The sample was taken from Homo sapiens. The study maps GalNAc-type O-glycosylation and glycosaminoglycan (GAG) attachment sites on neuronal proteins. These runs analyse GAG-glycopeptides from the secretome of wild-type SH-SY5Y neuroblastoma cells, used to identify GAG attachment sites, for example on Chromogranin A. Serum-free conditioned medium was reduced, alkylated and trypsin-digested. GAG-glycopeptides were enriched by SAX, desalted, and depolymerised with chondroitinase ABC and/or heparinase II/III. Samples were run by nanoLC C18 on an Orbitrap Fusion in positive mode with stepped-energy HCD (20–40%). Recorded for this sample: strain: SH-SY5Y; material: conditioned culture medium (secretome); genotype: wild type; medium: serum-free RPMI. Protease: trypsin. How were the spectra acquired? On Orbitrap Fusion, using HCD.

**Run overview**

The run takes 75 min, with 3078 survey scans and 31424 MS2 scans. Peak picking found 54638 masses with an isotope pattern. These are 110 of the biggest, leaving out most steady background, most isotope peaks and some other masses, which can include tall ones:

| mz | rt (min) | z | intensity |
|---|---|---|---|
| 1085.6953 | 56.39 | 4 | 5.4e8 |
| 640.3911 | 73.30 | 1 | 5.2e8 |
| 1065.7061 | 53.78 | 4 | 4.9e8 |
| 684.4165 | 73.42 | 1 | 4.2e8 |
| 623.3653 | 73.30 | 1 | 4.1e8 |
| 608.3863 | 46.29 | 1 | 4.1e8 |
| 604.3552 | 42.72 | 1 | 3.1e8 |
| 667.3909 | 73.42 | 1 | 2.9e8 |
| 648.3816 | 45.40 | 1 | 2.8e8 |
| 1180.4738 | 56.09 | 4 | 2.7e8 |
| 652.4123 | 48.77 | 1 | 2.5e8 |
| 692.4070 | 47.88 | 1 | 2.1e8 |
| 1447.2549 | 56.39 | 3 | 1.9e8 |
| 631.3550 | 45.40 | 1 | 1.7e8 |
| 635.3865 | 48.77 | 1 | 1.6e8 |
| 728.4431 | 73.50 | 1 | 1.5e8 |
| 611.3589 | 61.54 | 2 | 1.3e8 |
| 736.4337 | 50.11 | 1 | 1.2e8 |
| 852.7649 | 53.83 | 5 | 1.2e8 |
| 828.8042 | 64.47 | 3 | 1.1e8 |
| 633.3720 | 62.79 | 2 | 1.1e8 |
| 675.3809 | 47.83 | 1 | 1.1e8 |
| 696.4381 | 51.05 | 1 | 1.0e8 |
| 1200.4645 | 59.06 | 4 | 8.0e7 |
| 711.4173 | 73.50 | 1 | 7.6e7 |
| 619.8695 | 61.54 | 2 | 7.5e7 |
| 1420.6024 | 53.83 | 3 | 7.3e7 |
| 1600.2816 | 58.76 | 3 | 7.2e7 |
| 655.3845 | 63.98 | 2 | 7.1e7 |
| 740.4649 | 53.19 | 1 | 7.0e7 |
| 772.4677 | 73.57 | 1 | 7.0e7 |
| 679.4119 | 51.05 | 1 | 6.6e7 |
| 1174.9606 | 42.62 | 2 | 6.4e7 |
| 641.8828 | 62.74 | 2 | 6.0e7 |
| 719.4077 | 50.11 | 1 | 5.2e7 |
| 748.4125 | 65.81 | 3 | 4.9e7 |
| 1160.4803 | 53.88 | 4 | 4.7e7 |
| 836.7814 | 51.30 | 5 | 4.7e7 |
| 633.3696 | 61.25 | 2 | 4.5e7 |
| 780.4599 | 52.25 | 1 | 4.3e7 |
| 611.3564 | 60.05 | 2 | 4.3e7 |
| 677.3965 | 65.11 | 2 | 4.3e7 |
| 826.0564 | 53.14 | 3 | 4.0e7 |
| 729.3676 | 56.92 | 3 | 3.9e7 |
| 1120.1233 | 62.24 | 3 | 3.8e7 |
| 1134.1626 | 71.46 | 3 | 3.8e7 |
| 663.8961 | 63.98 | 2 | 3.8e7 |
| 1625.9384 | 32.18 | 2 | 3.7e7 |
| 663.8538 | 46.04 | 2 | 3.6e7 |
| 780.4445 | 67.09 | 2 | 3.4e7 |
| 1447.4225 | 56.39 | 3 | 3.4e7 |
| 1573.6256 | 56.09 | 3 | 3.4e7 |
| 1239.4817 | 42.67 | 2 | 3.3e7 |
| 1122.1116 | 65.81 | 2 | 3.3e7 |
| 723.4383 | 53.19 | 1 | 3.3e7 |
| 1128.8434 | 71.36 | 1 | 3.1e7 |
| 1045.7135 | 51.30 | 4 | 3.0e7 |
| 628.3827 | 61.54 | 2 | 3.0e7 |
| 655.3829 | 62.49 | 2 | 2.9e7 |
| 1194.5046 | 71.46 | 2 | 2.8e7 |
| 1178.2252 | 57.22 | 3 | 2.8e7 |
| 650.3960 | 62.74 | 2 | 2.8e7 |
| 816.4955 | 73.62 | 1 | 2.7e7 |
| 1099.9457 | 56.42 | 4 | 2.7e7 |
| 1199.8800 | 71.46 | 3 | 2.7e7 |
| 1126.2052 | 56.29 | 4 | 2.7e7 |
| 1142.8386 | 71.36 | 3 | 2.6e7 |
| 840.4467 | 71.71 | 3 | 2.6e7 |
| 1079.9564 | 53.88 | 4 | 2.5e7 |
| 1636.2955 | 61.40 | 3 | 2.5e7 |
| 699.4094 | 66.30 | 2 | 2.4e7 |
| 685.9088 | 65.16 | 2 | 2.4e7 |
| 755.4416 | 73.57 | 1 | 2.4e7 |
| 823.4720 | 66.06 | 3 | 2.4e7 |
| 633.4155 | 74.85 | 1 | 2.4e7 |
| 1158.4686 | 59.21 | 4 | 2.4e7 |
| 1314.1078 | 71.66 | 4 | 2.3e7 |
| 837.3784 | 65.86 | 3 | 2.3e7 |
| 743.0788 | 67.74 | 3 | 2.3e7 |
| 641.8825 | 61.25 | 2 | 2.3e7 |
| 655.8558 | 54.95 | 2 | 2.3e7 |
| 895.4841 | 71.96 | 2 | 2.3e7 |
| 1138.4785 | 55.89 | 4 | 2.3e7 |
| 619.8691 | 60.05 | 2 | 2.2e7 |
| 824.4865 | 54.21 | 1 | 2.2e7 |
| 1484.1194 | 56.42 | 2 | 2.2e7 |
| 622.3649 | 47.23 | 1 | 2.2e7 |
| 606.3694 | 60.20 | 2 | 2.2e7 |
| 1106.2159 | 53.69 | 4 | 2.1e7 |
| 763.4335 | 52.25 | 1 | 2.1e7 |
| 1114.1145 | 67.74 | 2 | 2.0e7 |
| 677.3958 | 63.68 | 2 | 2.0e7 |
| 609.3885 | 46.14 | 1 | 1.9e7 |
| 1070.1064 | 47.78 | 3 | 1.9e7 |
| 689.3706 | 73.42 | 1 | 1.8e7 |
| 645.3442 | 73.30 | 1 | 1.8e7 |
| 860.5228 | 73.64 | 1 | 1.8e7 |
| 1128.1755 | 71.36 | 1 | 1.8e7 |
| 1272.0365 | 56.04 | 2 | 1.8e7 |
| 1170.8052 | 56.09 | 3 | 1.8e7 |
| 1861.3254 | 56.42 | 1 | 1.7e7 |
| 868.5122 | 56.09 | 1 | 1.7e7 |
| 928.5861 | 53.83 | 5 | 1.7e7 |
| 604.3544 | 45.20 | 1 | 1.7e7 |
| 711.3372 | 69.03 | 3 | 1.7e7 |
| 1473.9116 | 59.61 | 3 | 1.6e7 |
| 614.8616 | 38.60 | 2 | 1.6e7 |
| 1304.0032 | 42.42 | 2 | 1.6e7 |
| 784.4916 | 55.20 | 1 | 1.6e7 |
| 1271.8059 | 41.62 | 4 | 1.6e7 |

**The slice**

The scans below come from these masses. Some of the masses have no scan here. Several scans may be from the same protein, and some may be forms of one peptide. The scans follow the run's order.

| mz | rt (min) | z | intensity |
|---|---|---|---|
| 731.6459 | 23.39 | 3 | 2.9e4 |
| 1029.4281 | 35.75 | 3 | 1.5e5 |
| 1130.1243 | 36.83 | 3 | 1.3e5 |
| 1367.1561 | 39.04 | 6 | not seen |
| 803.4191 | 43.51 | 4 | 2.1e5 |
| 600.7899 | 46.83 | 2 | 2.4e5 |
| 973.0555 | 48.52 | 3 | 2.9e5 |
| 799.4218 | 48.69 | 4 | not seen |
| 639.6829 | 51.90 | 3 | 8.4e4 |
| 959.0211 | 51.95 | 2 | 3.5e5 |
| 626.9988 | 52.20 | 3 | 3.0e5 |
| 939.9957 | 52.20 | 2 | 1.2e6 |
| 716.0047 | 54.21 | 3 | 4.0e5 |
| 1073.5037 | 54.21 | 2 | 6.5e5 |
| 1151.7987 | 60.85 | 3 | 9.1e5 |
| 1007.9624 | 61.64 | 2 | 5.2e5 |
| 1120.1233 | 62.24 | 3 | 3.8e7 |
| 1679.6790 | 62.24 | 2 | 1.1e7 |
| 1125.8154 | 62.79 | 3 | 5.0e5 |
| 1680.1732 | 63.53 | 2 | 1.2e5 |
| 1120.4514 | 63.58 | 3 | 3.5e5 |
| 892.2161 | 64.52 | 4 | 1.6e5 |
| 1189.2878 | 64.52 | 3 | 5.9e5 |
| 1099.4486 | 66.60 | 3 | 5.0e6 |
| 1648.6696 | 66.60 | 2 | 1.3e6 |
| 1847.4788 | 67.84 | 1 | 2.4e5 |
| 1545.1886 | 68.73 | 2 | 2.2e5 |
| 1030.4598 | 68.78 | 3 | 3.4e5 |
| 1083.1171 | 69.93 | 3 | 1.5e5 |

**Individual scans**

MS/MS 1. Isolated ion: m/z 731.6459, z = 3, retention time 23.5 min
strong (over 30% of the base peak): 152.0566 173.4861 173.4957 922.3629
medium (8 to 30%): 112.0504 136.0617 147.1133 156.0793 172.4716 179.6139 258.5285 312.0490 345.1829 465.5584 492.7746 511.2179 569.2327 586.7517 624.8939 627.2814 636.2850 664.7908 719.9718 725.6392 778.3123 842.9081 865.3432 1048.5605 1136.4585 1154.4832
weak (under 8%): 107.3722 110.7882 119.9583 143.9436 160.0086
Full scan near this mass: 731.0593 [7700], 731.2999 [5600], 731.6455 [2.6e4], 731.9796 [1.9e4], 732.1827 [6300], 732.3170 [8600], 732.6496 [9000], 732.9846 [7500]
Proposed peptides:
1. ESEDKPEIEDVGSDEEEEK [0.90]
Peak identities:
| m/z | ion |
|---|---|
| 147.1133 | y1 |
| 511.2179 | y9^2 |
| 586.7517 | b10^2 |
| 627.2814 | b11-18^2 |
| 636.2850 | b11^2 |
| 664.7908 | b12^2 |
| 725.6392 | parent-18^3 |
| 778.3123 | y6 |
| 865.3432 | y7 |
| 922.3629 | y8 |
| 1136.4585 | y10 |
| 1154.4832 | b10-18 |

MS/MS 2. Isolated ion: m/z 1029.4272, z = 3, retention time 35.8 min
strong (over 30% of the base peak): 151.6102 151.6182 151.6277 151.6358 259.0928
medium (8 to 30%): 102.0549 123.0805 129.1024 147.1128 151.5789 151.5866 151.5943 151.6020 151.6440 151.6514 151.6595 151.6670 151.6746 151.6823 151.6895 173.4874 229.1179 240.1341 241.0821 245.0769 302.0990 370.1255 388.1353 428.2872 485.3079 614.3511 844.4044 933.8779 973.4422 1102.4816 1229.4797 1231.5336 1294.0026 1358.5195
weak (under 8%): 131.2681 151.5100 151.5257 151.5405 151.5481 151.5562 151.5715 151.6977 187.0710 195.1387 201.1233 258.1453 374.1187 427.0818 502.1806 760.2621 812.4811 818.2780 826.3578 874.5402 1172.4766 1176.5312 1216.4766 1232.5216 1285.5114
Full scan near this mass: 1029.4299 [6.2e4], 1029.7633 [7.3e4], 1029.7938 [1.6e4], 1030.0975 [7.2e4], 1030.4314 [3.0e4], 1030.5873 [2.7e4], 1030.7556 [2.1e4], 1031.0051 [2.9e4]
Proposed peptides:
1. VSALEEDM(ox)DDVESSEEEEEEDEKLER [0.60]
Peak identities:
| m/z | ion |
|---|---|
| 102.0549 | imm. E |
| 240.1341 | b3-18 |
| 258.1453 | b3 |
| 933.8779 | y15^2 |
| 1176.5312 | y9 |
| 1229.4797 | y20^2 |
| 1294.0026 | y21^2 |
| 1358.5195 | y22^2 |

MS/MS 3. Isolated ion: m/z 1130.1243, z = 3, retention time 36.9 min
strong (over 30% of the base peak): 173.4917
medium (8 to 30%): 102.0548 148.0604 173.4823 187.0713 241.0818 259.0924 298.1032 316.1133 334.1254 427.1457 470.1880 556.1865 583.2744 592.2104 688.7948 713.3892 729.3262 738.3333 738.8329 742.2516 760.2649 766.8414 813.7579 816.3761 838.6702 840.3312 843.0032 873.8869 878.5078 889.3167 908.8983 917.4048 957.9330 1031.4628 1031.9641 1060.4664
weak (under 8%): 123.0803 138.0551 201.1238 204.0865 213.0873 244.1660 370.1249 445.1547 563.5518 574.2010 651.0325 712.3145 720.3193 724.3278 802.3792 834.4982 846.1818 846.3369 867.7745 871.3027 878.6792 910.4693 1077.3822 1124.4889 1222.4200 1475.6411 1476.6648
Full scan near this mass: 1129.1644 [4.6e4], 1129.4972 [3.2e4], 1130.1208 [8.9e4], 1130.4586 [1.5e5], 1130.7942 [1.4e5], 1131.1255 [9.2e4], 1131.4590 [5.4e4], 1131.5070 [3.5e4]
Proposed peptides:
1. EEEENGKDASEDSAQSGSEGGSGHASAHYM(ox)YR [0.55]
Peak identities:
| m/z | ion |
|---|---|
| 102.0548 | a1 |
| 241.0818 | b2-18 |
| 259.0924 | b2 |
| 370.1249 | b3-18 |

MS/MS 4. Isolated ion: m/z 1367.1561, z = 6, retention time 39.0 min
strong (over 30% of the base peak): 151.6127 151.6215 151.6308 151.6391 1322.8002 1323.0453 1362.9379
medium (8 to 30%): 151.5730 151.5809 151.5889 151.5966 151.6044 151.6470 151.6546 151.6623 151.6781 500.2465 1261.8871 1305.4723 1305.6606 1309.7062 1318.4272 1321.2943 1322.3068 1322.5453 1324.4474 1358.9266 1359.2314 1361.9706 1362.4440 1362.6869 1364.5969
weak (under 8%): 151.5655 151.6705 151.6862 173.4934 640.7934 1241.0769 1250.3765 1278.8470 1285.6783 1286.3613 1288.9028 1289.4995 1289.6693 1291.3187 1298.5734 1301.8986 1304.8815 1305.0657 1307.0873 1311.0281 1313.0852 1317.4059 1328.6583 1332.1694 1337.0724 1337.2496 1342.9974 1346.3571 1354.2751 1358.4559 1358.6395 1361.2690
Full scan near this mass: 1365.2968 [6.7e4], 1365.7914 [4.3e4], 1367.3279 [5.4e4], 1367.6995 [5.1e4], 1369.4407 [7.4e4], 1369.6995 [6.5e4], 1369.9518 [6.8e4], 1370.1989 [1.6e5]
Proposed peptides: none found

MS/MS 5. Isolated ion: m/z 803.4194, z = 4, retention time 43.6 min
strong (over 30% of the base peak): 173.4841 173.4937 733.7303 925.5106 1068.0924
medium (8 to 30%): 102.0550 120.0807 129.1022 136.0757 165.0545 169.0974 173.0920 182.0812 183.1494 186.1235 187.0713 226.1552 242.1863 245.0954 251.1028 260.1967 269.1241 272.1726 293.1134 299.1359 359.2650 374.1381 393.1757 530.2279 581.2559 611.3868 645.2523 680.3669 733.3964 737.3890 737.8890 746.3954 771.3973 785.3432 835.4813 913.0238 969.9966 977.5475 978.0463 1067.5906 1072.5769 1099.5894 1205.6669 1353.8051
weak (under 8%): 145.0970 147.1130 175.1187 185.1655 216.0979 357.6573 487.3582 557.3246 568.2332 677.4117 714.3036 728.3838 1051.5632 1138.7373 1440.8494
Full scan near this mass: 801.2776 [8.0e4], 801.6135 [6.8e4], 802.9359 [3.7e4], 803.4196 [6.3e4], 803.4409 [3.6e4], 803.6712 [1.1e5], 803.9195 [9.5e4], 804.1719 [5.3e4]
Proposed peptides:
1. ATESGAQSAPLPM(ox)EGVDISPKQDEGVLKVIK [0.90]
Peak identities:
| m/z | ion |
|---|---|
| 102.0550 | imm. E |
| 129.1022 | y1-18 |
| 145.0970 | a2 |
| 147.1130 | y1 |
| 173.0920 | b2 |
| 242.1863 | y2-18 |
| 260.1967 | y2 |
| 359.2650 | y3 |
| 487.3582 | y4 |
| 677.4117 | y12^2 |
| 714.3036 | b8-18 |
| 733.3964 | y20^3 |
| 733.7303 | y20^3+i |
| 785.3432 | b9-18 |
| 913.0238 | y17^2 |
| 977.5475 | y18^2 |
| 978.0463 | y18^2+i |
| 1067.5906 | y20-64^2 |
| 1068.0924 | y20-64^2+i |
| 1099.5894 | y20^2 |
| 1353.8051 | y12 |
| 1440.8494 | y13 |

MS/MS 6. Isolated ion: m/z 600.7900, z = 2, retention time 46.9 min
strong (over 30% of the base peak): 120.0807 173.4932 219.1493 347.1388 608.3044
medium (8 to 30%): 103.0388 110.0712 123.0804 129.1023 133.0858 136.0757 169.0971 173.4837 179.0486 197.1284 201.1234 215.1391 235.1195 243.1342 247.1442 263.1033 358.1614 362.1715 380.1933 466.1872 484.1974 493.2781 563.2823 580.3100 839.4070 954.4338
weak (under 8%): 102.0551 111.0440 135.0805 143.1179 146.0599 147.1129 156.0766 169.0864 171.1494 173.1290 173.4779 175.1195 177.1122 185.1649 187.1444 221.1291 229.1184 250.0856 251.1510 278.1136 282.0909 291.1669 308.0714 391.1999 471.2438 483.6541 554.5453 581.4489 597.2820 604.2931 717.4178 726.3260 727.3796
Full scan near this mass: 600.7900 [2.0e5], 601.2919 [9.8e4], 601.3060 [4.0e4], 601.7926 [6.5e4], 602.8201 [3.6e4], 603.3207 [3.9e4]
Proposed peptides:
1. VFDLELHPAC(cam) [0.99]
Peak identities:
| m/z | ion |
|---|---|
| 102.0551 | imm. E |
| 110.0712 | imm. H |
| 120.0807 | imm. F |
| 169.0971 | internal PA |
| 179.0486 | y1 |
| 201.1234 | internal DL-28 |
| 215.1391 | internal LE-28 |
| 219.1493 | a2 |
| 229.1184 | internal DL |
| 235.1195 | internal HP |
| 243.1342 | internal LE |
| 247.1442 | b2 |
| 250.0856 | y2 |
| 251.1510 | internal LH |
| 263.1033 | internal FD |
| 347.1388 | y3 |
| 358.1614 | internal DLE |
| 362.1715 | b3 |
| 380.1933 | internal ELH |
| 466.1872 | y4-18 |
| 471.2438 | internal DLEL |
| 484.1974 | y4 |
| 493.2781 | internal LELH |
| 597.2820 | y5 |
| 604.2931 | b5 |
| 726.3260 | y6 |
| 839.4070 | y7 |
| 954.4338 | y8 |

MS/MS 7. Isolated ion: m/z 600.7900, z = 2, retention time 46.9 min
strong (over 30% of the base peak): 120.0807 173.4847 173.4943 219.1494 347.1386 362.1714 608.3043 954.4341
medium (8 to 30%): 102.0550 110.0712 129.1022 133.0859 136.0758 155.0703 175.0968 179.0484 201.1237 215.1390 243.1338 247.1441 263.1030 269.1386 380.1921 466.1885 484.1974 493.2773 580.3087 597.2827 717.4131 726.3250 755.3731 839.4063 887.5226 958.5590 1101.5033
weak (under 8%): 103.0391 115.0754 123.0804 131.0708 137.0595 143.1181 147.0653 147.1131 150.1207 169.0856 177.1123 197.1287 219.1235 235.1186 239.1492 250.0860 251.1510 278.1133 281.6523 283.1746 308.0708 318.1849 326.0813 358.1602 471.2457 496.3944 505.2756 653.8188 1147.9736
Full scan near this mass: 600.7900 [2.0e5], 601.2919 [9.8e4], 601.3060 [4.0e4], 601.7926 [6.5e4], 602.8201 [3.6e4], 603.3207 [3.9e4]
The same precursor as scan 6 and at about the same time. The peaks in common include scan 6's y1, y2, y3, y4, y5, y6, y7 and y8.
Proposed peptides:
1. VFDLELHPAC(cam) [0.99]
Peak identities:
| m/z | ion |
|---|---|
| 102.0550 | imm. E |
| 110.0712 | imm. H |
| 120.0807 | imm. F |
| 179.0484 | y1 |
| 215.1390 | internal LE-28 |
| 219.1494 | a2 |
| 235.1186 | internal HP |
| 243.1338 | internal LE |
| 247.1441 | b2 |
| 250.0860 | y2 |
| 251.1510 | internal LH |
| 263.1030 | internal FD |
| 347.1386 | y3 |
| 358.1602 | internal DLE |
| 362.1714 | b3 |
| 380.1921 | internal ELH |
| 466.1885 | y4-18 |
| 471.2457 | internal DLEL |
| 484.1974 | y4 |
| 493.2773 | internal LELH |
| 597.2827 | y5 |
| 726.3250 | y6 |
| 839.4063 | y7 |
| 954.4341 | y8 |
| 1101.5033 | y9 |

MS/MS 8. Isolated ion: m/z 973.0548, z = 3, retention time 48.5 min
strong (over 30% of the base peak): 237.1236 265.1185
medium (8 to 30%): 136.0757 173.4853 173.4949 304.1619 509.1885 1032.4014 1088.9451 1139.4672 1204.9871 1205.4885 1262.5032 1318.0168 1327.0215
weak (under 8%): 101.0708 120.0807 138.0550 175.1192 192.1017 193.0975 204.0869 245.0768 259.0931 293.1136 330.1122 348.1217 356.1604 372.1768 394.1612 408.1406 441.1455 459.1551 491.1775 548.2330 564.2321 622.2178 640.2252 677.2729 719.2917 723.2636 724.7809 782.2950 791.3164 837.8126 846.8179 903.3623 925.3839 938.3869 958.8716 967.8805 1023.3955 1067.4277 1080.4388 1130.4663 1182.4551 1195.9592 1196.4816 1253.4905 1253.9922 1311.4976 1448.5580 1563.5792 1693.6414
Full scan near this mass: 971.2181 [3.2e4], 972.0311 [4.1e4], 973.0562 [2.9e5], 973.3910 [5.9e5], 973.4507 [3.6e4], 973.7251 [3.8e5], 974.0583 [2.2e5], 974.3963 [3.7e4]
Proposed peptides:
1. TYEDMTLEELEDHEDEFNEEDER [0.99]
Peak identities:
| m/z | ion |
|---|---|
| 120.0807 | imm. F |
| 136.0757 | imm. Y |
| 175.1192 | y1 |
| 237.1236 | a2 |
| 245.0768 | internal ED |
| 259.0931 | internal EE |
| 265.1185 | b2 |
| 293.1136 | internal YE |
| 304.1619 | y2 |
| 330.1122 | internal DMT-18 |
| 348.1217 | internal DMT |
| 372.1768 | internal LEE |
| 394.1612 | b3 |
| 408.1406 | internal YED |
| 491.1775 | b4-18 |
| 509.1885 | b4 |
| 548.2330 | y4 |
| 622.2178 | b5-18 |
| 640.2252 | b5 |
| 677.2729 | y5 |
| 723.2636 | b6-18 |
| 724.7809 | y11^2 |
| 782.2950 | y12^2 |
| 791.3164 | y6 |
| 837.8126 | y13-18^2 |
| 846.8179 | y13^2 |
| 903.3623 | y14^2 |
| 938.3869 | y7 |
| 958.8716 | y15-18^2 |
| 967.8805 | y15^2 |
| 1023.3955 | y16-18^2 |
| 1032.4014 | y16^2 |
| 1067.4277 | y8 |
| 1080.4388 | y17-17^2 |
| 1088.9451 | y17^2 |
| 1130.4663 | y18-18^2 |
| 1139.4672 | y18^2 |
| 1182.4551 | y9 |
| 1196.4816 | y19-17^2 |
| 1204.9871 | y19^2 |
| 1205.4885 | y19^2+i |
| 1253.4905 | y20-18^2 |
| 1253.9922 | y20-17^2 |
| 1262.5032 | y20^2 |
| 1311.4976 | y10 |
| 1318.0168 | y21-18^2 |
| 1327.0215 | y21^2 |
| 1448.5580 | y11 |
| 1563.5792 | y12 |

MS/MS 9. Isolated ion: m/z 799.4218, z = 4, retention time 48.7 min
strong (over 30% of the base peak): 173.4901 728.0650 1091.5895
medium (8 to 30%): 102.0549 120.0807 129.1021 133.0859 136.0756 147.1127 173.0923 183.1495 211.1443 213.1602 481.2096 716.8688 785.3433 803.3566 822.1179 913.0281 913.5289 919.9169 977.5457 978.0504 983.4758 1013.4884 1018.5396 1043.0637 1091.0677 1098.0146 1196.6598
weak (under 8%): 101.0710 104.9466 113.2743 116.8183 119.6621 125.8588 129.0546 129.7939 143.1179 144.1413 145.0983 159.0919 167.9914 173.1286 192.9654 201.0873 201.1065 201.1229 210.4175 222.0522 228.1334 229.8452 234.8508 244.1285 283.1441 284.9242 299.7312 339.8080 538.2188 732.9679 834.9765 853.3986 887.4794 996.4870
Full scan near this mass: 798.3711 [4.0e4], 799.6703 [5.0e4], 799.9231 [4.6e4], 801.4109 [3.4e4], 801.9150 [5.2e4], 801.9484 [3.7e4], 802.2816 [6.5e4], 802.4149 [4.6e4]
Compared with scan 5, the neutral mass is about 15.99 Da lighter. Recurring here: scan 5's b2, y1, y17^2 and y18^2. Moved by the same mass, divided by the ion's charge: that scan's y20^2 to 1091.5895, y20^3 to 728.0650.
Proposed peptides:
1. ATESGAQSAPLPMEGVDISPKQDEGVLKVIK [0.90]
Peak identities:
| m/z | ion |
|---|---|
| 101.0710 | imm. Q |
| 102.0549 | imm. E |
| 129.1021 | y1-18 |
| 145.0983 | a2 |
| 147.1127 | y1 |
| 173.0923 | b2 |
| 728.0650 | y20^3 |
| 785.3433 | b9-18 |
| 803.3566 | b9 |
| 834.9765 | y15^2 |
| 913.0281 | y17^2 |
| 913.5289 | y17^2+i |
| 977.5457 | y18^2 |
| 978.0504 | y18^2+i |
| 1013.4884 | b11 |
| 1043.0637 | y19^2 |
| 1091.5895 | y20^2 |
| 1196.6598 | y22^2 |

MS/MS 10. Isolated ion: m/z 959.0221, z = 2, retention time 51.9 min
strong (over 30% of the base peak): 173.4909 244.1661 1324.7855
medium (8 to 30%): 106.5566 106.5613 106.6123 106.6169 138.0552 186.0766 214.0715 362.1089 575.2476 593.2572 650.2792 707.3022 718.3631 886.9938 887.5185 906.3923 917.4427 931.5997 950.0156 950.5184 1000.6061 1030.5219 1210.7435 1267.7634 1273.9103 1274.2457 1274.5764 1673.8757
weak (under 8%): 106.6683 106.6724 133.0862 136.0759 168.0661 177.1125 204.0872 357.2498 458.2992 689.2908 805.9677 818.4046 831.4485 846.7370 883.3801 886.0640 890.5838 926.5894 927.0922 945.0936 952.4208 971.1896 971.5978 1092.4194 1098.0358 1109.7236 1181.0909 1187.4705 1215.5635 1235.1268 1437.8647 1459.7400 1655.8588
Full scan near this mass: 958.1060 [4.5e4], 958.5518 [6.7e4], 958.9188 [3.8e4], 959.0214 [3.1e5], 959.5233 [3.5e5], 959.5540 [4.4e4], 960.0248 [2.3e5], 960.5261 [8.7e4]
Proposed peptides:
1. GSYGDLGGPIITTQVTIPK [0.99]
Peak identities:
| m/z | ion |
|---|---|
| 136.0759 | imm. Y |
| 244.1661 | y2 |
| 357.2498 | y3 |
| 458.2992 | y4 |
| 575.2476 | b6-18 |
| 593.2572 | b6 |
| 650.2792 | b7 |
| 689.2908 | b8-18 |
| 707.3022 | b8 |
| 886.9938 | y17^2 |
| 887.5185 | y8 |
| 917.4427 | b10 |
| 950.0156 | parent-18^2 |
| 950.5184 | parent-18^2+i |
| 1000.6061 | y9 |
| 1030.5219 | b11 |
| 1210.7435 | y11 |
| 1267.7634 | y12 |
| 1324.7855 | y13 |
| 1437.8647 | y14 |
| 1459.7400 | b15 |
| 1655.8588 | b17-18 |
| 1673.8757 | b17 |

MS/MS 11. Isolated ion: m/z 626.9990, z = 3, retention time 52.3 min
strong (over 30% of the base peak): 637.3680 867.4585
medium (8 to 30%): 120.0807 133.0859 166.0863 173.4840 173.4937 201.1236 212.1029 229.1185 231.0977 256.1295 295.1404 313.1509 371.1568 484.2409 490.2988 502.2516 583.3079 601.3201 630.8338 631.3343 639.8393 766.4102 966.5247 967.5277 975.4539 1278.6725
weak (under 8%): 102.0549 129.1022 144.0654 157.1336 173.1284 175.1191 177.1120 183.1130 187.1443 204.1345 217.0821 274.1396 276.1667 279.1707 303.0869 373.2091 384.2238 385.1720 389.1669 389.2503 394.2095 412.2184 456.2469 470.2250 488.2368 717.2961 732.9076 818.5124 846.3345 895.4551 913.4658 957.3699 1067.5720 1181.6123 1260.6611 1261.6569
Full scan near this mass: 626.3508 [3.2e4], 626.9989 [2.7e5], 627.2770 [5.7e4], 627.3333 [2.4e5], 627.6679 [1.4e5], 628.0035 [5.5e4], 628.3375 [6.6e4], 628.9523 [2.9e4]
Proposed peptides:
1. LDSSVVPNTVTEFTITR [0.99]
Peak identities:
| m/z | ion |
|---|---|
| 102.0549 | imm. E |
| 120.0807 | imm. F |
| 175.1191 | y1 |
| 201.1236 | a2 |
| 212.1029 | internal PN |
| 229.1185 | b2 |
| 231.0977 | internal TE |
| 256.1295 | internal SSV-18 |
| 274.1396 | internal SSV |
| 276.1667 | y2 |
| 295.1404 | internal PNT-18 |
| 313.1509 | internal PNT |
| 373.2091 | internal SSVV |
| 385.1720 | b4-18 |
| 389.1669 | internal DSSV |
| 389.2503 | y3 |
| 412.2184 | internal VPNT |
| 484.2409 | b5-18 |
| 490.2988 | y4 |
| 502.2516 | b5 |
| 583.3079 | b6-18 |
| 601.3201 | b6 |
| 630.8338 | y11-18^2 |
| 631.3343 | y11-18^2+i |
| 637.3680 | y5 |
| 639.8393 | y11^2 |
| 766.4102 | y6 |
| 867.4585 | y7 |
| 895.4551 | b9-18 |
| 913.4658 | b9 |
| 966.5247 | y8 |
| 967.5277 | y8+i |
| 1067.5720 | y9 |
| 1181.6123 | y10 |
| 1260.6611 | y11-18 |
| 1261.6569 | y11-18+i |
| 1278.6725 | y11 |

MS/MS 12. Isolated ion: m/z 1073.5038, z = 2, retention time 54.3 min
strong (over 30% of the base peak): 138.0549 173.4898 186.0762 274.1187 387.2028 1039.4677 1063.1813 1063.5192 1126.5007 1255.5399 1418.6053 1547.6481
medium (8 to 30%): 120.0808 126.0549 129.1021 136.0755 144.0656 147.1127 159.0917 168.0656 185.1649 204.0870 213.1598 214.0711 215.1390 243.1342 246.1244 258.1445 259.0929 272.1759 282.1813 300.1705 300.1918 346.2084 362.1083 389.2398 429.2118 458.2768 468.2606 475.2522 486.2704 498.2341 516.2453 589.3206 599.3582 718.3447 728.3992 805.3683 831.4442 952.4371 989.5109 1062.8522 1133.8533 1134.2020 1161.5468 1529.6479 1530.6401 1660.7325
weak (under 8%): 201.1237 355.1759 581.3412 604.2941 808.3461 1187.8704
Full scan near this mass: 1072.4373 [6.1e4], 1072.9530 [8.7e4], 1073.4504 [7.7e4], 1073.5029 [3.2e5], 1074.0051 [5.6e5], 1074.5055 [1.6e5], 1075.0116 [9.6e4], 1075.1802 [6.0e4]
Proposed peptides:
1. IVSWLEYESSFSNEEAQK [0.99]
Peak identities:
| m/z | ion |
|---|---|
| 120.0808 | imm. F |
| 129.1021 | y1-18 |
| 136.0755 | imm. Y |
| 147.1127 | y1 |
| 159.0917 | imm. W |
| 185.1649 | a2 |
| 213.1598 | b2 |
| 215.1390 | internal LE-28 |
| 243.1342 | internal LE |
| 246.1244 | internal SW-28 |
| 258.1445 | y2-17 |
| 259.0929 | internal EE |
| 272.1759 | internal WL-28 |
| 274.1187 | internal SW |
| 282.1813 | b3-18 |
| 300.1705 | internal WL |
| 300.1918 | b3 |
| 346.2084 | y3 |
| 387.2028 | internal SWL |
| 429.2118 | internal WLE |
| 458.2768 | a4 |
| 468.2606 | b4-18 |
| 475.2522 | y4 |
| 486.2704 | b4 |
| 516.2453 | internal SWLE |
| 581.3412 | b5-18 |
| 599.3582 | b5 |
| 604.2941 | y5 |
| 728.3992 | b6 |
| 805.3683 | y7 |
| 952.4371 | y8 |
| 1039.4677 | y9 |
| 1126.5007 | y10 |
| 1255.5399 | y11 |
| 1418.6053 | y12 |
| 1529.6479 | y13-18 |
| 1530.6401 | y13-18+i |
| 1547.6481 | y13 |
| 1660.7325 | y14 |

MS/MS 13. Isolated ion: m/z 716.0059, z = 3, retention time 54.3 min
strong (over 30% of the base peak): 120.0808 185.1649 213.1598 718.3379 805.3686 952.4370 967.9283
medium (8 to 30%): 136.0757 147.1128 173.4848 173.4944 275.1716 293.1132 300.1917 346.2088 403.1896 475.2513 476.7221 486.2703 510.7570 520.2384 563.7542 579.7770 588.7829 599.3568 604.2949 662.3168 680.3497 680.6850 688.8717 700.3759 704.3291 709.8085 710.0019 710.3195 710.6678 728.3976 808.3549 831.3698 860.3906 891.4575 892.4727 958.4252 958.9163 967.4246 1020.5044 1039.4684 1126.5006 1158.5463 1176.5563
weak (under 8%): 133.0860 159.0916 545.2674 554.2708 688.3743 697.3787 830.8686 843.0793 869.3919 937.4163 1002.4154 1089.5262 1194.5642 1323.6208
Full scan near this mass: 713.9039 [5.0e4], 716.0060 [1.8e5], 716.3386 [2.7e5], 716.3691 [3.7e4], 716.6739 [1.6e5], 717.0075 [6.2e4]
The same neutral mass as scan 12, in a different charge state and at about the same time. Recurring here: that scan's y1, y3, y4, y5, y7, y8, y9 and y10.
Proposed peptides:
1. IVSWLEYESSFSNEEAQK [0.99]
Peak identities:
| m/z | ion |
|---|---|
| 120.0808 | imm. F |
| 136.0757 | imm. Y |
| 147.1128 | y1 |
| 159.0916 | imm. W |
| 185.1649 | a2 |
| 213.1598 | b2 |
| 275.1716 | y2 |
| 293.1132 | internal EY |
| 300.1917 | b3 |
| 346.2088 | y3 |
| 403.1896 | y7^2 |
| 475.2513 | y4 |
| 476.7221 | y8^2 |
| 486.2703 | b4 |
| 520.2384 | y9^2 |
| 563.7542 | y10^2 |
| 599.3568 | b5 |
| 604.2949 | y5 |
| 709.8085 | y12^2 |
| 710.0019 | parent-18^3 |
| 718.3379 | y6 |
| 728.3976 | b6 |
| 805.3686 | y7 |
| 830.8686 | y14^2 |
| 831.3698 | y14^2+i |
| 891.4575 | b7 |
| 952.4370 | y8 |
| 958.4252 | y16-18^2 |
| 958.9163 | y16-17^2 |
| 967.4246 | y16^2 |
| 967.9283 | y16^2+i |
| 1020.5044 | b8 |
| 1039.4684 | y9 |
| 1089.5262 | b9-18 |
| 1126.5006 | y10 |
| 1176.5563 | b10-18 |
| 1194.5642 | b10 |
| 1323.6208 | b11-18 |

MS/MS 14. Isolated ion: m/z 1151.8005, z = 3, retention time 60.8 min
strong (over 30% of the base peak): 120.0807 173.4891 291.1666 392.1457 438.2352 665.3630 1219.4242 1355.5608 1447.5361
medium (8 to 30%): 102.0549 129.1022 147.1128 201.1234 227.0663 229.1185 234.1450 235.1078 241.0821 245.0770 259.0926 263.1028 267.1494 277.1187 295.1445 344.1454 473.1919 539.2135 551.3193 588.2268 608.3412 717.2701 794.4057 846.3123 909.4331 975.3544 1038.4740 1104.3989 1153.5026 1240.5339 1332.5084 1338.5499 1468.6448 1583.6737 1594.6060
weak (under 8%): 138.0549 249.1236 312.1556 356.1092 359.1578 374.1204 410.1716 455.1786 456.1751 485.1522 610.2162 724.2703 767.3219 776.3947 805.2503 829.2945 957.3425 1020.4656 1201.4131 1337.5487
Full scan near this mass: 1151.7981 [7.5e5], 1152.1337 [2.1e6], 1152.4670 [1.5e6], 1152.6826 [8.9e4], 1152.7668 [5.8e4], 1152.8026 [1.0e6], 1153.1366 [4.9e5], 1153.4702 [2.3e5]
Proposed peptides:
1. KDDNDEEEEDIDFFEDIDSDEDEGGLFGSK [0.99]
Peak identities:
| m/z | ion |
|---|---|
| 102.0549 | imm. E |
| 120.0807 | imm. F |
| 129.1022 | y1-18 |
| 147.1128 | y1 |
| 201.1234 | internal DI-28 |
| 227.0663 | internal DE-18 |
| 229.1185 | internal DI |
| 234.1450 | y2 |
| 235.1078 | internal DF-28 |
| 241.0821 | internal EE-18 |
| 245.0770 | internal DE |
| 249.1236 | internal FE-28 |
| 259.0926 | internal EE |
| 263.1028 | internal DF |
| 267.1494 | internal FF-28 |
| 277.1187 | internal FE |
| 291.1666 | y3 |
| 295.1445 | internal FF |
| 344.1454 | internal DID |
| 356.1092 | internal DEE-18 |
| 359.1578 | b3 |
| 374.1204 | internal DEE |
| 392.1457 | internal FED |
| 410.1716 | internal DFF |
| 438.2352 | y4 |
| 456.1751 | b4-17 |
| 473.1919 | internal EDID |
| 539.2135 | internal DFFE |
| 551.3193 | y5 |
| 588.2268 | b5 |
| 608.3412 | y6 |
| 610.2162 | b10^2 |
| 665.3630 | y7 |
| 717.2701 | b6 |
| 724.2703 | b12^2 |
| 776.3947 | y8-18 |
| 794.4057 | y8 |
| 846.3123 | b7 |
| 909.4331 | y9 |
| 957.3425 | b8-18 |
| 975.3544 | b8 |
| 1020.4656 | y10-18 |
| 1038.4740 | y10 |
| 1104.3989 | b9 |
| 1153.5026 | y11 |
| 1201.4131 | b10-18 |
| 1219.4242 | b10 |
| 1240.5339 | y12 |
| 1332.5084 | b11 |
| 1337.5487 | y13-18 |
| 1338.5499 | y13-18+i |
| 1355.5608 | y13 |
| 1447.5361 | b12 |
| 1468.6448 | y14 |
| 1583.6737 | y15 |
| 1594.6060 | b13 |

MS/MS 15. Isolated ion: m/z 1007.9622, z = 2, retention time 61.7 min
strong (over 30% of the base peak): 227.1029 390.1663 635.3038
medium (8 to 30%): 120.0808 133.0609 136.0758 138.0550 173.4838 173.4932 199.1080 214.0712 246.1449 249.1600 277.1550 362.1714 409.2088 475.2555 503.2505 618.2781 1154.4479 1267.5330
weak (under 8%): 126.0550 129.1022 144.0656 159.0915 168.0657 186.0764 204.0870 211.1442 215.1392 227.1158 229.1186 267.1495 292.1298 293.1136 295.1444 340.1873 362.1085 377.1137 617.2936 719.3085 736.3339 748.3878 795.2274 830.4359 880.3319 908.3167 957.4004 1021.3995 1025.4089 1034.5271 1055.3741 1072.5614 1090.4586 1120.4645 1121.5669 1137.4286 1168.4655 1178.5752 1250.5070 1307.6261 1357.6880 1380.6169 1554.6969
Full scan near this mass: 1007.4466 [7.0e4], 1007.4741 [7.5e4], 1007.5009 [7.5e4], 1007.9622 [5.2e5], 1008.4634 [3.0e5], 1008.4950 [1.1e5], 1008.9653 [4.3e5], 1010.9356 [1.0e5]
Proposed peptides:
1. VFIM(ox)DNC(cam)EELIPEYLN [0.99]
Peak identities:
| m/z | ion |
|---|---|
| 120.0808 | imm. F |
| 133.0609 | y1 |
| 136.0758 | imm. Y |
| 229.1186 | y2-17 |
| 246.1449 | y2 |
| 340.1873 | internal IPE |
| 377.1137 | internal M(ox)DN |
| 390.1663 | internal PEY |
| 409.2088 | y3 |
| 503.2505 | internal IPEY |
| 617.2936 | y5-18 |
| 618.2781 | y5-17 |
| 635.3038 | y5 |
| 719.3085 | b6-17 |
| 736.3339 | b6 |
| 748.3878 | y6 |
| 1025.4089 | b8 |
| 1090.4586 | b9-64 |
| 1137.4286 | b9-17 |
| 1154.4479 | b9 |
| 1250.5070 | b10-17 |
| 1267.5330 | b10 |
| 1380.6169 | b11 |

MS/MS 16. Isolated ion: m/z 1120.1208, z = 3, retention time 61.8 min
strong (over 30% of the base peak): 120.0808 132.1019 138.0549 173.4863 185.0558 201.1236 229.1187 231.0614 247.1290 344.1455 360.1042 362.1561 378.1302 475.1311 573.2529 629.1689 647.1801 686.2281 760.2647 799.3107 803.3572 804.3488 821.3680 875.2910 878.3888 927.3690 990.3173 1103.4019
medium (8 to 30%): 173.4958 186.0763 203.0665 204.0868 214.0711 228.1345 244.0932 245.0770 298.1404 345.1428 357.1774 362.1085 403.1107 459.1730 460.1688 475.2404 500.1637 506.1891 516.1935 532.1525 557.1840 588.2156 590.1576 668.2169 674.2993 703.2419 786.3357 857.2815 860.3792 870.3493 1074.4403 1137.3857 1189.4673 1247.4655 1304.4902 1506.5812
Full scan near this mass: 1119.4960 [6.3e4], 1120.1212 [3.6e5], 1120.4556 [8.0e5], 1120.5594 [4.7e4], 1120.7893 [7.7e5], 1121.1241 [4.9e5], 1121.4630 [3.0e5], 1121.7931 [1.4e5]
Proposed peptides:
1. INETDTFGPGDDDEIQFDDIGDDDEDIDDI [0.90]
Peak identities:
| m/z | ion |
|---|---|
| 120.0808 | imm. F |
| 132.1019 | y1 |
| 228.1345 | b2 |
| 229.1187 | y2-18 |
| 247.1290 | y2 |
| 344.1455 | y3-18 |
| 345.1428 | internal NET |
| 357.1774 | b3 |
| 360.1042 | internal DDE |
| 362.1561 | y3 |
| 378.1302 | internal FDD |
| 403.1107 | internal GDDD |
| 459.1730 | internal DIDD |
| 460.1688 | internal NETD |
| 475.1311 | internal DDDE |
| 475.2404 | y4 |
| 500.1637 | internal PGDDD |
| 506.1891 | internal QFDD |
| 573.2529 | b5 |
| 674.2993 | b6 |
| 803.3572 | b7-18 |
| 804.3488 | b7-17 |
| 821.3680 | b7 |
| 860.3792 | b8-18 |
| 878.3888 | b8 |
| 1103.4019 | y10-18 |
| 1506.5812 | b14 |

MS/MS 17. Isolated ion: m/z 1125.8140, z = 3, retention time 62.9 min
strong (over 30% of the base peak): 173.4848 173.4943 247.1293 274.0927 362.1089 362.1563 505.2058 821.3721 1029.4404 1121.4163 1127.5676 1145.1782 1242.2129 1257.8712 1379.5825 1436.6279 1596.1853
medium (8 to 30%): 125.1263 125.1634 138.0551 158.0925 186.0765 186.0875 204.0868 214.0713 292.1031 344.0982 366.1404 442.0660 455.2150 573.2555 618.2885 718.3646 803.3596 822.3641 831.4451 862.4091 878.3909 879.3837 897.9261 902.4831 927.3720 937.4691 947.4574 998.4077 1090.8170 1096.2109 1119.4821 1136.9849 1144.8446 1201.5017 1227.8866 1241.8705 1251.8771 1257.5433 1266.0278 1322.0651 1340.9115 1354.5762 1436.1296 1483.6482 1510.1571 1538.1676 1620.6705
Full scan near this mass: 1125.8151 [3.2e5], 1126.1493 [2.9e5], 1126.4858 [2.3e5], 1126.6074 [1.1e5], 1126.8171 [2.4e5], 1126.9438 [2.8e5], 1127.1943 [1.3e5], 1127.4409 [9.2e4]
Proposed peptides:
1. NADGFIDLEEYIGDM(ox)YSHDGNTDEPEWVK [0.60]
Peak identities:
| m/z | ion |
|---|---|
| 158.0925 | a2 |
| 186.0875 | b2 |
| 505.2058 | b5 |
| 618.2885 | b6 |
| 998.4077 | y17^2 |
| 1322.0651 | y22^2 |
| 1379.5825 | y23^2 |
| 1436.1296 | y24^2 |
| 1436.6279 | y24^2+i |
| 1538.1676 | y26^2 |

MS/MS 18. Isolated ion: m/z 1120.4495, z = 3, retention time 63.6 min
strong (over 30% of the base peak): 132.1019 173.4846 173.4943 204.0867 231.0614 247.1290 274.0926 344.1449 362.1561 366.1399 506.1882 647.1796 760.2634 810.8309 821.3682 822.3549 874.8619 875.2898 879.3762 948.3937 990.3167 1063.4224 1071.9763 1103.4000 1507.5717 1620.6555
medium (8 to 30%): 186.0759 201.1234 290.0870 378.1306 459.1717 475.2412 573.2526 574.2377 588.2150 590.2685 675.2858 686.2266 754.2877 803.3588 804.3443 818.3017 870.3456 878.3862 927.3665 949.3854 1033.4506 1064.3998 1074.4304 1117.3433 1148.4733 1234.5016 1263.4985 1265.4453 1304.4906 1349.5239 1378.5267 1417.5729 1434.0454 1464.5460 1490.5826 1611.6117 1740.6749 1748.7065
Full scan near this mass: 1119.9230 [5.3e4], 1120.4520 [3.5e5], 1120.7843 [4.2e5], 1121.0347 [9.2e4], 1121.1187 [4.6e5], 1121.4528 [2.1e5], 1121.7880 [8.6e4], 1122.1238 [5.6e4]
Relative to scan 16, this peptide measures about 0.99 Da heavier. The peaks in common include that scan's y1, y2, y3 and y4. Shifted by that mass: scan 16's b5 to 574.2377, b6 to 675.2858, b7 to 822.3549, b8 to 879.3762, b14 to 1507.5717.
Proposed peptides:
1. IN(deam)ETDTFGPGDDDEIQFDDIGDDDEDIDDI [0.90]
Peak identities:
| m/z | ion |
|---|---|
| 132.1019 | y1 |
| 201.1234 | a2 |
| 231.0614 | internal DD |
| 247.1290 | y2 |
| 344.1449 | y3-18 |
| 362.1561 | y3 |
| 378.1306 | internal FDD |
| 459.1717 | internal DIDD |
| 475.2412 | y4 |
| 506.1882 | internal QFDD |
| 574.2377 | b5 |
| 590.2685 | y5 |
| 675.2858 | b6 |
| 804.3443 | b7-18 |
| 822.3549 | b7 |
| 879.3762 | b8 |
| 1033.4506 | b10 |
| 1064.3998 | y9 |
| 1103.4000 | y10-18 |
| 1148.4733 | b11 |
| 1234.5016 | y11 |
| 1263.4985 | b12 |
| 1349.5239 | y12 |
| 1378.5267 | b13 |
| 1464.5460 | y13 |
| 1507.5717 | b14 |
| 1611.6117 | y14 |
| 1620.6555 | b15 |
| 1748.7065 | b16 |

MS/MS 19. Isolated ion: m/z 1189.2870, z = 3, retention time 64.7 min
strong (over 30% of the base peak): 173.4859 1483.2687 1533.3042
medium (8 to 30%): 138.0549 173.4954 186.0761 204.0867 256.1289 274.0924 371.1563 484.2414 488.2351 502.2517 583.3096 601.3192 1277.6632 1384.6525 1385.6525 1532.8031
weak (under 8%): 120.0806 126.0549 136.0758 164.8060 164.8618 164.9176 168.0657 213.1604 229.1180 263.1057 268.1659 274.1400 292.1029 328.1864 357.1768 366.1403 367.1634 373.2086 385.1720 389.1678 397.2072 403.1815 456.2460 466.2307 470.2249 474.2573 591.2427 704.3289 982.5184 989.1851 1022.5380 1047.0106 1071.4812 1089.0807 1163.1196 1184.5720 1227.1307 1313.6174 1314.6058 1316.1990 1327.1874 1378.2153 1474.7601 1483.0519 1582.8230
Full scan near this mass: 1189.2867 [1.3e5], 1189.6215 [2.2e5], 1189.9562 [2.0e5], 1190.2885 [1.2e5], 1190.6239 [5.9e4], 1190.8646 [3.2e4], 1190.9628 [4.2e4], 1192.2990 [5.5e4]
Against scan 11, the neutral mass is about 1686.86 Da heavier. Recurring here: scan 11's b2, b5 and b6. Moved by the same mass, divided by the ion's charge: that scan's y11^2 to 1483.2687 (y26^2 here).
Proposed peptides:
1. LDSSVVPNTVTEFTITRLNPATEYEISLNSVR [0.90]
Peak identities:
| m/z | ion |
|---|---|
| 120.0806 | imm. F |
| 136.0758 | imm. Y |
| 229.1180 | b2 |
| 256.1289 | internal SSV-18 |
| 274.1400 | internal SSV |
| 373.2086 | internal SSVV |
| 385.1720 | b4-18 |
| 389.1678 | internal DSSV |
| 403.1815 | b4 |
| 474.2573 | a5 |
| 484.2414 | b5-18 |
| 502.2517 | b5 |
| 583.3096 | b6-18 |
| 601.3192 | b6 |
| 1089.0807 | y19^2 |
| 1227.1307 | y21^2 |
| 1277.6632 | y22^2 |
| 1327.1874 | y23^2 |
| 1474.7601 | y26-17^2 |
| 1483.2687 | y26^2 |
| 1532.8031 | y27^2 |
| 1533.3042 | y27^2+i |

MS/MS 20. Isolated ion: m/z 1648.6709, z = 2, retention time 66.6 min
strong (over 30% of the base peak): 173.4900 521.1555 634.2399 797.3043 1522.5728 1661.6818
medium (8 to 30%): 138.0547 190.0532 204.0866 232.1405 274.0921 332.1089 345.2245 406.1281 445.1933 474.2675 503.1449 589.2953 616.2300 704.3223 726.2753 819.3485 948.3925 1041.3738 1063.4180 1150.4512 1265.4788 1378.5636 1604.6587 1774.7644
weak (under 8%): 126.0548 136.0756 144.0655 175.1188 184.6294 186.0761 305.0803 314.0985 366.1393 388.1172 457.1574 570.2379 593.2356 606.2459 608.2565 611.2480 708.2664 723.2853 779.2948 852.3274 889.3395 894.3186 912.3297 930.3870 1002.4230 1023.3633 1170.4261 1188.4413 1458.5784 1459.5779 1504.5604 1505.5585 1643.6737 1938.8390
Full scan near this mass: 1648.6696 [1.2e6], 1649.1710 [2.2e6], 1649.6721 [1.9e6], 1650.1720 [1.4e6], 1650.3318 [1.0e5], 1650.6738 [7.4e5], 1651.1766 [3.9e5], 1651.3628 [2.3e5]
Proposed peptides:
1. (ac)-M(ox)DTDLYDEFGNYIGPELDSDEDDDELGR [0.99]
Peak identities:
| m/z | ion |
|---|---|
| 136.0756 | imm. Y |
| 175.1188 | y1 |
| 190.0532 | b1 |
| 232.1405 | y2 |
| 305.0803 | b2 |
| 314.0985 | internal DTD-18 |
| 332.1089 | internal DTD |
| 345.2245 | y3 |
| 388.1172 | b3-18 |
| 406.1281 | b3 |
| 445.1933 | internal DTDL |
| 457.1574 | b4-64 |
| 474.2675 | y4 |
| 503.1449 | b4-18 |
| 521.1555 | b4 |
| 570.2379 | b5-64 |
| 589.2953 | y5 |
| 606.2459 | a5 |
| 616.2300 | b5-18 |
| 634.2399 | b5 |
| 704.3223 | y6 |
| 779.2948 | b6-18 |
| 797.3043 | b6 |
| 819.3485 | y7 |
| 894.3186 | b7-18 |
| 912.3297 | b7 |
| 930.3870 | y8-18 |
| 948.3925 | y8 |
| 1023.3633 | b8-18 |
| 1041.3738 | b8 |
| 1063.4180 | y9 |
| 1150.4512 | y10 |
| 1170.4261 | b9-18 |
| 1188.4413 | b9 |
| 1265.4788 | y11 |
| 1378.5636 | y12 |
| 1458.5784 | b12-64 |
| 1459.5779 | b12-64+i |
| 1504.5604 | b12-18 |
| 1505.5585 | b12-18+i |
| 1522.5728 | b12 |
| 1604.6587 | y14 |
| 1643.6737 | y15-18 |
| 1661.6818 | y15 |
| 1774.7644 | y16 |

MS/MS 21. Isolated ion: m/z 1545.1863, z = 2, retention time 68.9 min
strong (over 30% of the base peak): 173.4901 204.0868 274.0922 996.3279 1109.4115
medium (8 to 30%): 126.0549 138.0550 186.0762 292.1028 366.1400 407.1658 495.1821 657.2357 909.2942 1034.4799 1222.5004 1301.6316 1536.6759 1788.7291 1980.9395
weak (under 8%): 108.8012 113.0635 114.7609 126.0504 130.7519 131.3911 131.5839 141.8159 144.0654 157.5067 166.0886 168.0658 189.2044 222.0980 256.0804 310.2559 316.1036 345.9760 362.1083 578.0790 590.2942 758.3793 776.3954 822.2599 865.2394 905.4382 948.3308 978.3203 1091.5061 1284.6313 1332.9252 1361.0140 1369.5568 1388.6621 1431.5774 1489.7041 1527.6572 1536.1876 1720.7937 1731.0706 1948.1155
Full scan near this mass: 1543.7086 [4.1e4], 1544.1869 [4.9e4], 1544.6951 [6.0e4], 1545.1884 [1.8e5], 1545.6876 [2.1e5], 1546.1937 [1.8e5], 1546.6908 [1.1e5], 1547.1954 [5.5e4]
Proposed peptides:
1. GTLGGFGSVEEGPLSTGSSFILSSDDDDDDI [0.90]
Peak identities:
| m/z | ion |
|---|---|
| 590.2942 | b7 |
| 758.3793 | b9-18 |
| 776.3954 | b9 |
| 822.2599 | y7 |
| 905.4382 | b10 |
| 909.2942 | y8 |
| 978.3203 | y9-18 |
| 996.3279 | y9 |
| 1034.4799 | b11 |
| 1091.5061 | b12 |
| 1109.4115 | y10 |
| 1222.5004 | y11 |
| 1301.6316 | b14 |
| 1369.5568 | y12 |
| 1388.6621 | b15 |
| 1489.7041 | b16 |
| 1536.1876 | parent-18^2 |
| 1536.6759 | parent-17^2 |
| 1720.7937 | b19 |
| 1788.7291 | y17 |
| 1980.9395 | b21 |

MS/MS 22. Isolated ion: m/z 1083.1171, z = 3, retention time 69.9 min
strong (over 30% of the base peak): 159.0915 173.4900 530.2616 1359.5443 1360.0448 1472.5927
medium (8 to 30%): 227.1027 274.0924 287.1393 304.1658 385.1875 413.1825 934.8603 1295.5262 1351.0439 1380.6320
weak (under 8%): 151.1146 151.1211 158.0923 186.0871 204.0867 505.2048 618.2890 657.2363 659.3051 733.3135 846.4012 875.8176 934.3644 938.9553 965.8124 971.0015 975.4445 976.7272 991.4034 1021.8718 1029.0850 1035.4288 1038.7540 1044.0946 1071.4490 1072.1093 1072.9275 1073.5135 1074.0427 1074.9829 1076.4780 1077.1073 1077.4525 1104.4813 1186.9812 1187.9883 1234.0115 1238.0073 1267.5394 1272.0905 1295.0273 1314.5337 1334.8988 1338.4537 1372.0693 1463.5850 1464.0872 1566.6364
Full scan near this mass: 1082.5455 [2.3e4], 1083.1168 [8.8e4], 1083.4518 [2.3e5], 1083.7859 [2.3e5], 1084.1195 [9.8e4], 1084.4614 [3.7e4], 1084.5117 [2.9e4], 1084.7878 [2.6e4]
Proposed peptides:
1. NADGFIDLEEYIGDM(ox)YSHDGNTDEPEWV [0.85]
Peak identities:
| m/z | ion |
|---|---|
| 158.0923 | a2 |
| 159.0915 | imm. W |
| 186.0871 | b2 |
| 227.1027 | internal EP |
| 304.1658 | y2 |
| 413.1825 | internal PEW |
| 505.2048 | b5 |
| 530.2616 | y4 |
| 618.2890 | b6 |
| 659.3051 | y5 |
| 733.3135 | b7 |
| 846.4012 | b8 |
| 934.3644 | y16^2 |
| 934.8603 | y16^2+i |
| 975.4445 | b9 |
| 1035.4288 | b18-17^2 |
| 1077.1073 | parent-18^3 |
| 1104.4813 | b10 |
| 1186.9812 | b21^2 |
| 1267.5394 | b11 |
| 1295.0273 | b23^2 |
| 1295.5262 | b23^2+i |
| 1351.0439 | b24-17^2 |
| 1359.5443 | b24^2 |
| 1360.0448 | b24^2+i |
| 1372.0693 | y23^2 |
| 1380.6320 | b12 |
| 1463.5850 | b26-18^2 |
| 1464.0872 | b26-17^2 |
| 1472.5927 | b26^2 |

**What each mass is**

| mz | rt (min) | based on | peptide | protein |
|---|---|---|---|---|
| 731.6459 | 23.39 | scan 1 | ESEDKPEIEDVGSDEEEEK | HSP90AA1 |
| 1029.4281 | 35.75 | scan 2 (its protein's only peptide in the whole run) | VSALEEDM(ox)DDVESSEEEEEEDEKLER (uncertain) | PRPF38A, if the peptide is right (rests on one peptide) |
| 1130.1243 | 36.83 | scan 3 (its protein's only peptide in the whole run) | EEEENGKDASEDSAQSGSEGGSGHASAHYM(ox)YR (uncertain) | HIC2, if the peptide is right (rests on one peptide) |
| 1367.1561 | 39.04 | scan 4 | unknown | - |
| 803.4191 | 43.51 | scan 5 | ATESGAQSAPLPM(ox)EGVDISPKQDEGVLKVIK | FKBP4 |
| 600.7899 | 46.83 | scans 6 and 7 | VFDLELHPAC(cam) | PCOLCE |
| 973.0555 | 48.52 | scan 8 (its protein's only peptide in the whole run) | TYEDMTLEELEDHEDEFNEEDER | PDCL3 (rests on one peptide) |
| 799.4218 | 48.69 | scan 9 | ATESGAQSAPLPMEGVDISPKQDEGVLKVIK | FKBP4 |
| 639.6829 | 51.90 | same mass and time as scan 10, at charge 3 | GSYGDLGGPIITTQVTIPK | HNRNPK |
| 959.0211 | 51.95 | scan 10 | GSYGDLGGPIITTQVTIPK | HNRNPK |
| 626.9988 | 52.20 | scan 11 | LDSSVVPNTVTEFTITR | TNR |
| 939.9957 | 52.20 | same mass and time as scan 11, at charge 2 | LDSSVVPNTVTEFTITR | TNR |
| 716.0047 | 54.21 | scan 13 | IVSWLEYESSFSNEEAQK | FKBP4 |
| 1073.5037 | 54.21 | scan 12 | IVSWLEYESSFSNEEAQK | FKBP4 |
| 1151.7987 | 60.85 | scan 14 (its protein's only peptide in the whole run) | KDDNDEEEEDIDFFEDIDSDEDEGGLFGSK | MPHOSPH10 (rests on one peptide) |
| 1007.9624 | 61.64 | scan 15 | VFIM(ox)DNC(cam)EELIPEYLN | HSP90AA1 |
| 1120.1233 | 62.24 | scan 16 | INETDTFGPGDDDEIQFDDIGDDDEDIDDI | EIF1AY (or a close relative) |
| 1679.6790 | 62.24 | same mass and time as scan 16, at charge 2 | INETDTFGPGDDDEIQFDDIGDDDEDIDDI | EIF1AY (or a close relative) |
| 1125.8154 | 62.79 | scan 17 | NADGFIDLEEYIGDM(ox)YSHDGNTDEPEWVK (uncertain) | CALU, if the peptide is right |
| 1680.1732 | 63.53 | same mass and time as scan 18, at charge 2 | IN(deam)ETDTFGPGDDDEIQFDDIGDDDEDIDDI | EIF1AY (or a close relative) |
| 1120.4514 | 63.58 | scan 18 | IN(deam)ETDTFGPGDDDEIQFDDIGDDDEDIDDI | EIF1AY (or a close relative) |
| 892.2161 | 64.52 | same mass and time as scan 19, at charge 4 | LDSSVVPNTVTEFTITRLNPATEYEISLNSVR | TNR |
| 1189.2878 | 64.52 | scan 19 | LDSSVVPNTVTEFTITRLNPATEYEISLNSVR | TNR |
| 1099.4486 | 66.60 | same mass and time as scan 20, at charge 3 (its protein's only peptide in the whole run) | (ac)-M(ox)DTDLYDEFGNYIGPELDSDEDDDELGR | EFTUD2 (rests on one peptide) |
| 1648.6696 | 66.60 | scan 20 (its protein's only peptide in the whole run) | (ac)-M(ox)DTDLYDEFGNYIGPELDSDEDDDELGR | EFTUD2 (rests on one peptide) |
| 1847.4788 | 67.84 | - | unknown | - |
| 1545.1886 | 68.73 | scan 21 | GTLGGFGSVEEGPLSTGSSFILSSDDDDDDI | HTATSF1 |
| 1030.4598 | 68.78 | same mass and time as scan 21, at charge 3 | GTLGGFGSVEEGPLSTGSSFILSSDDDDDDI | HTATSF1 |
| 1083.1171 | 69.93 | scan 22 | NADGFIDLEEYIGDM(ox)YSHDGNTDEPEWV | CALU |

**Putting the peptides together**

- Scans 1 and 15: 2 peptides of Heat shock protein HSP 90-alpha (HSP90AA1, P07900). These scans cover residues 251-269 and 368-383 of its 732 residues.
- Scans 5, 9, 12 and 13: 2 peptides of Peptidyl-prolyl cis-trans isomerase FKBP4 (FKBP4, Q02790). These scans cover residues 8-38 and 296-313 of its 459 residues.
- Scans 11 and 19: 2 peptides of Tenascin-R (TNR, Q92752). These scans cover residues 906-937 of its 1358 residues.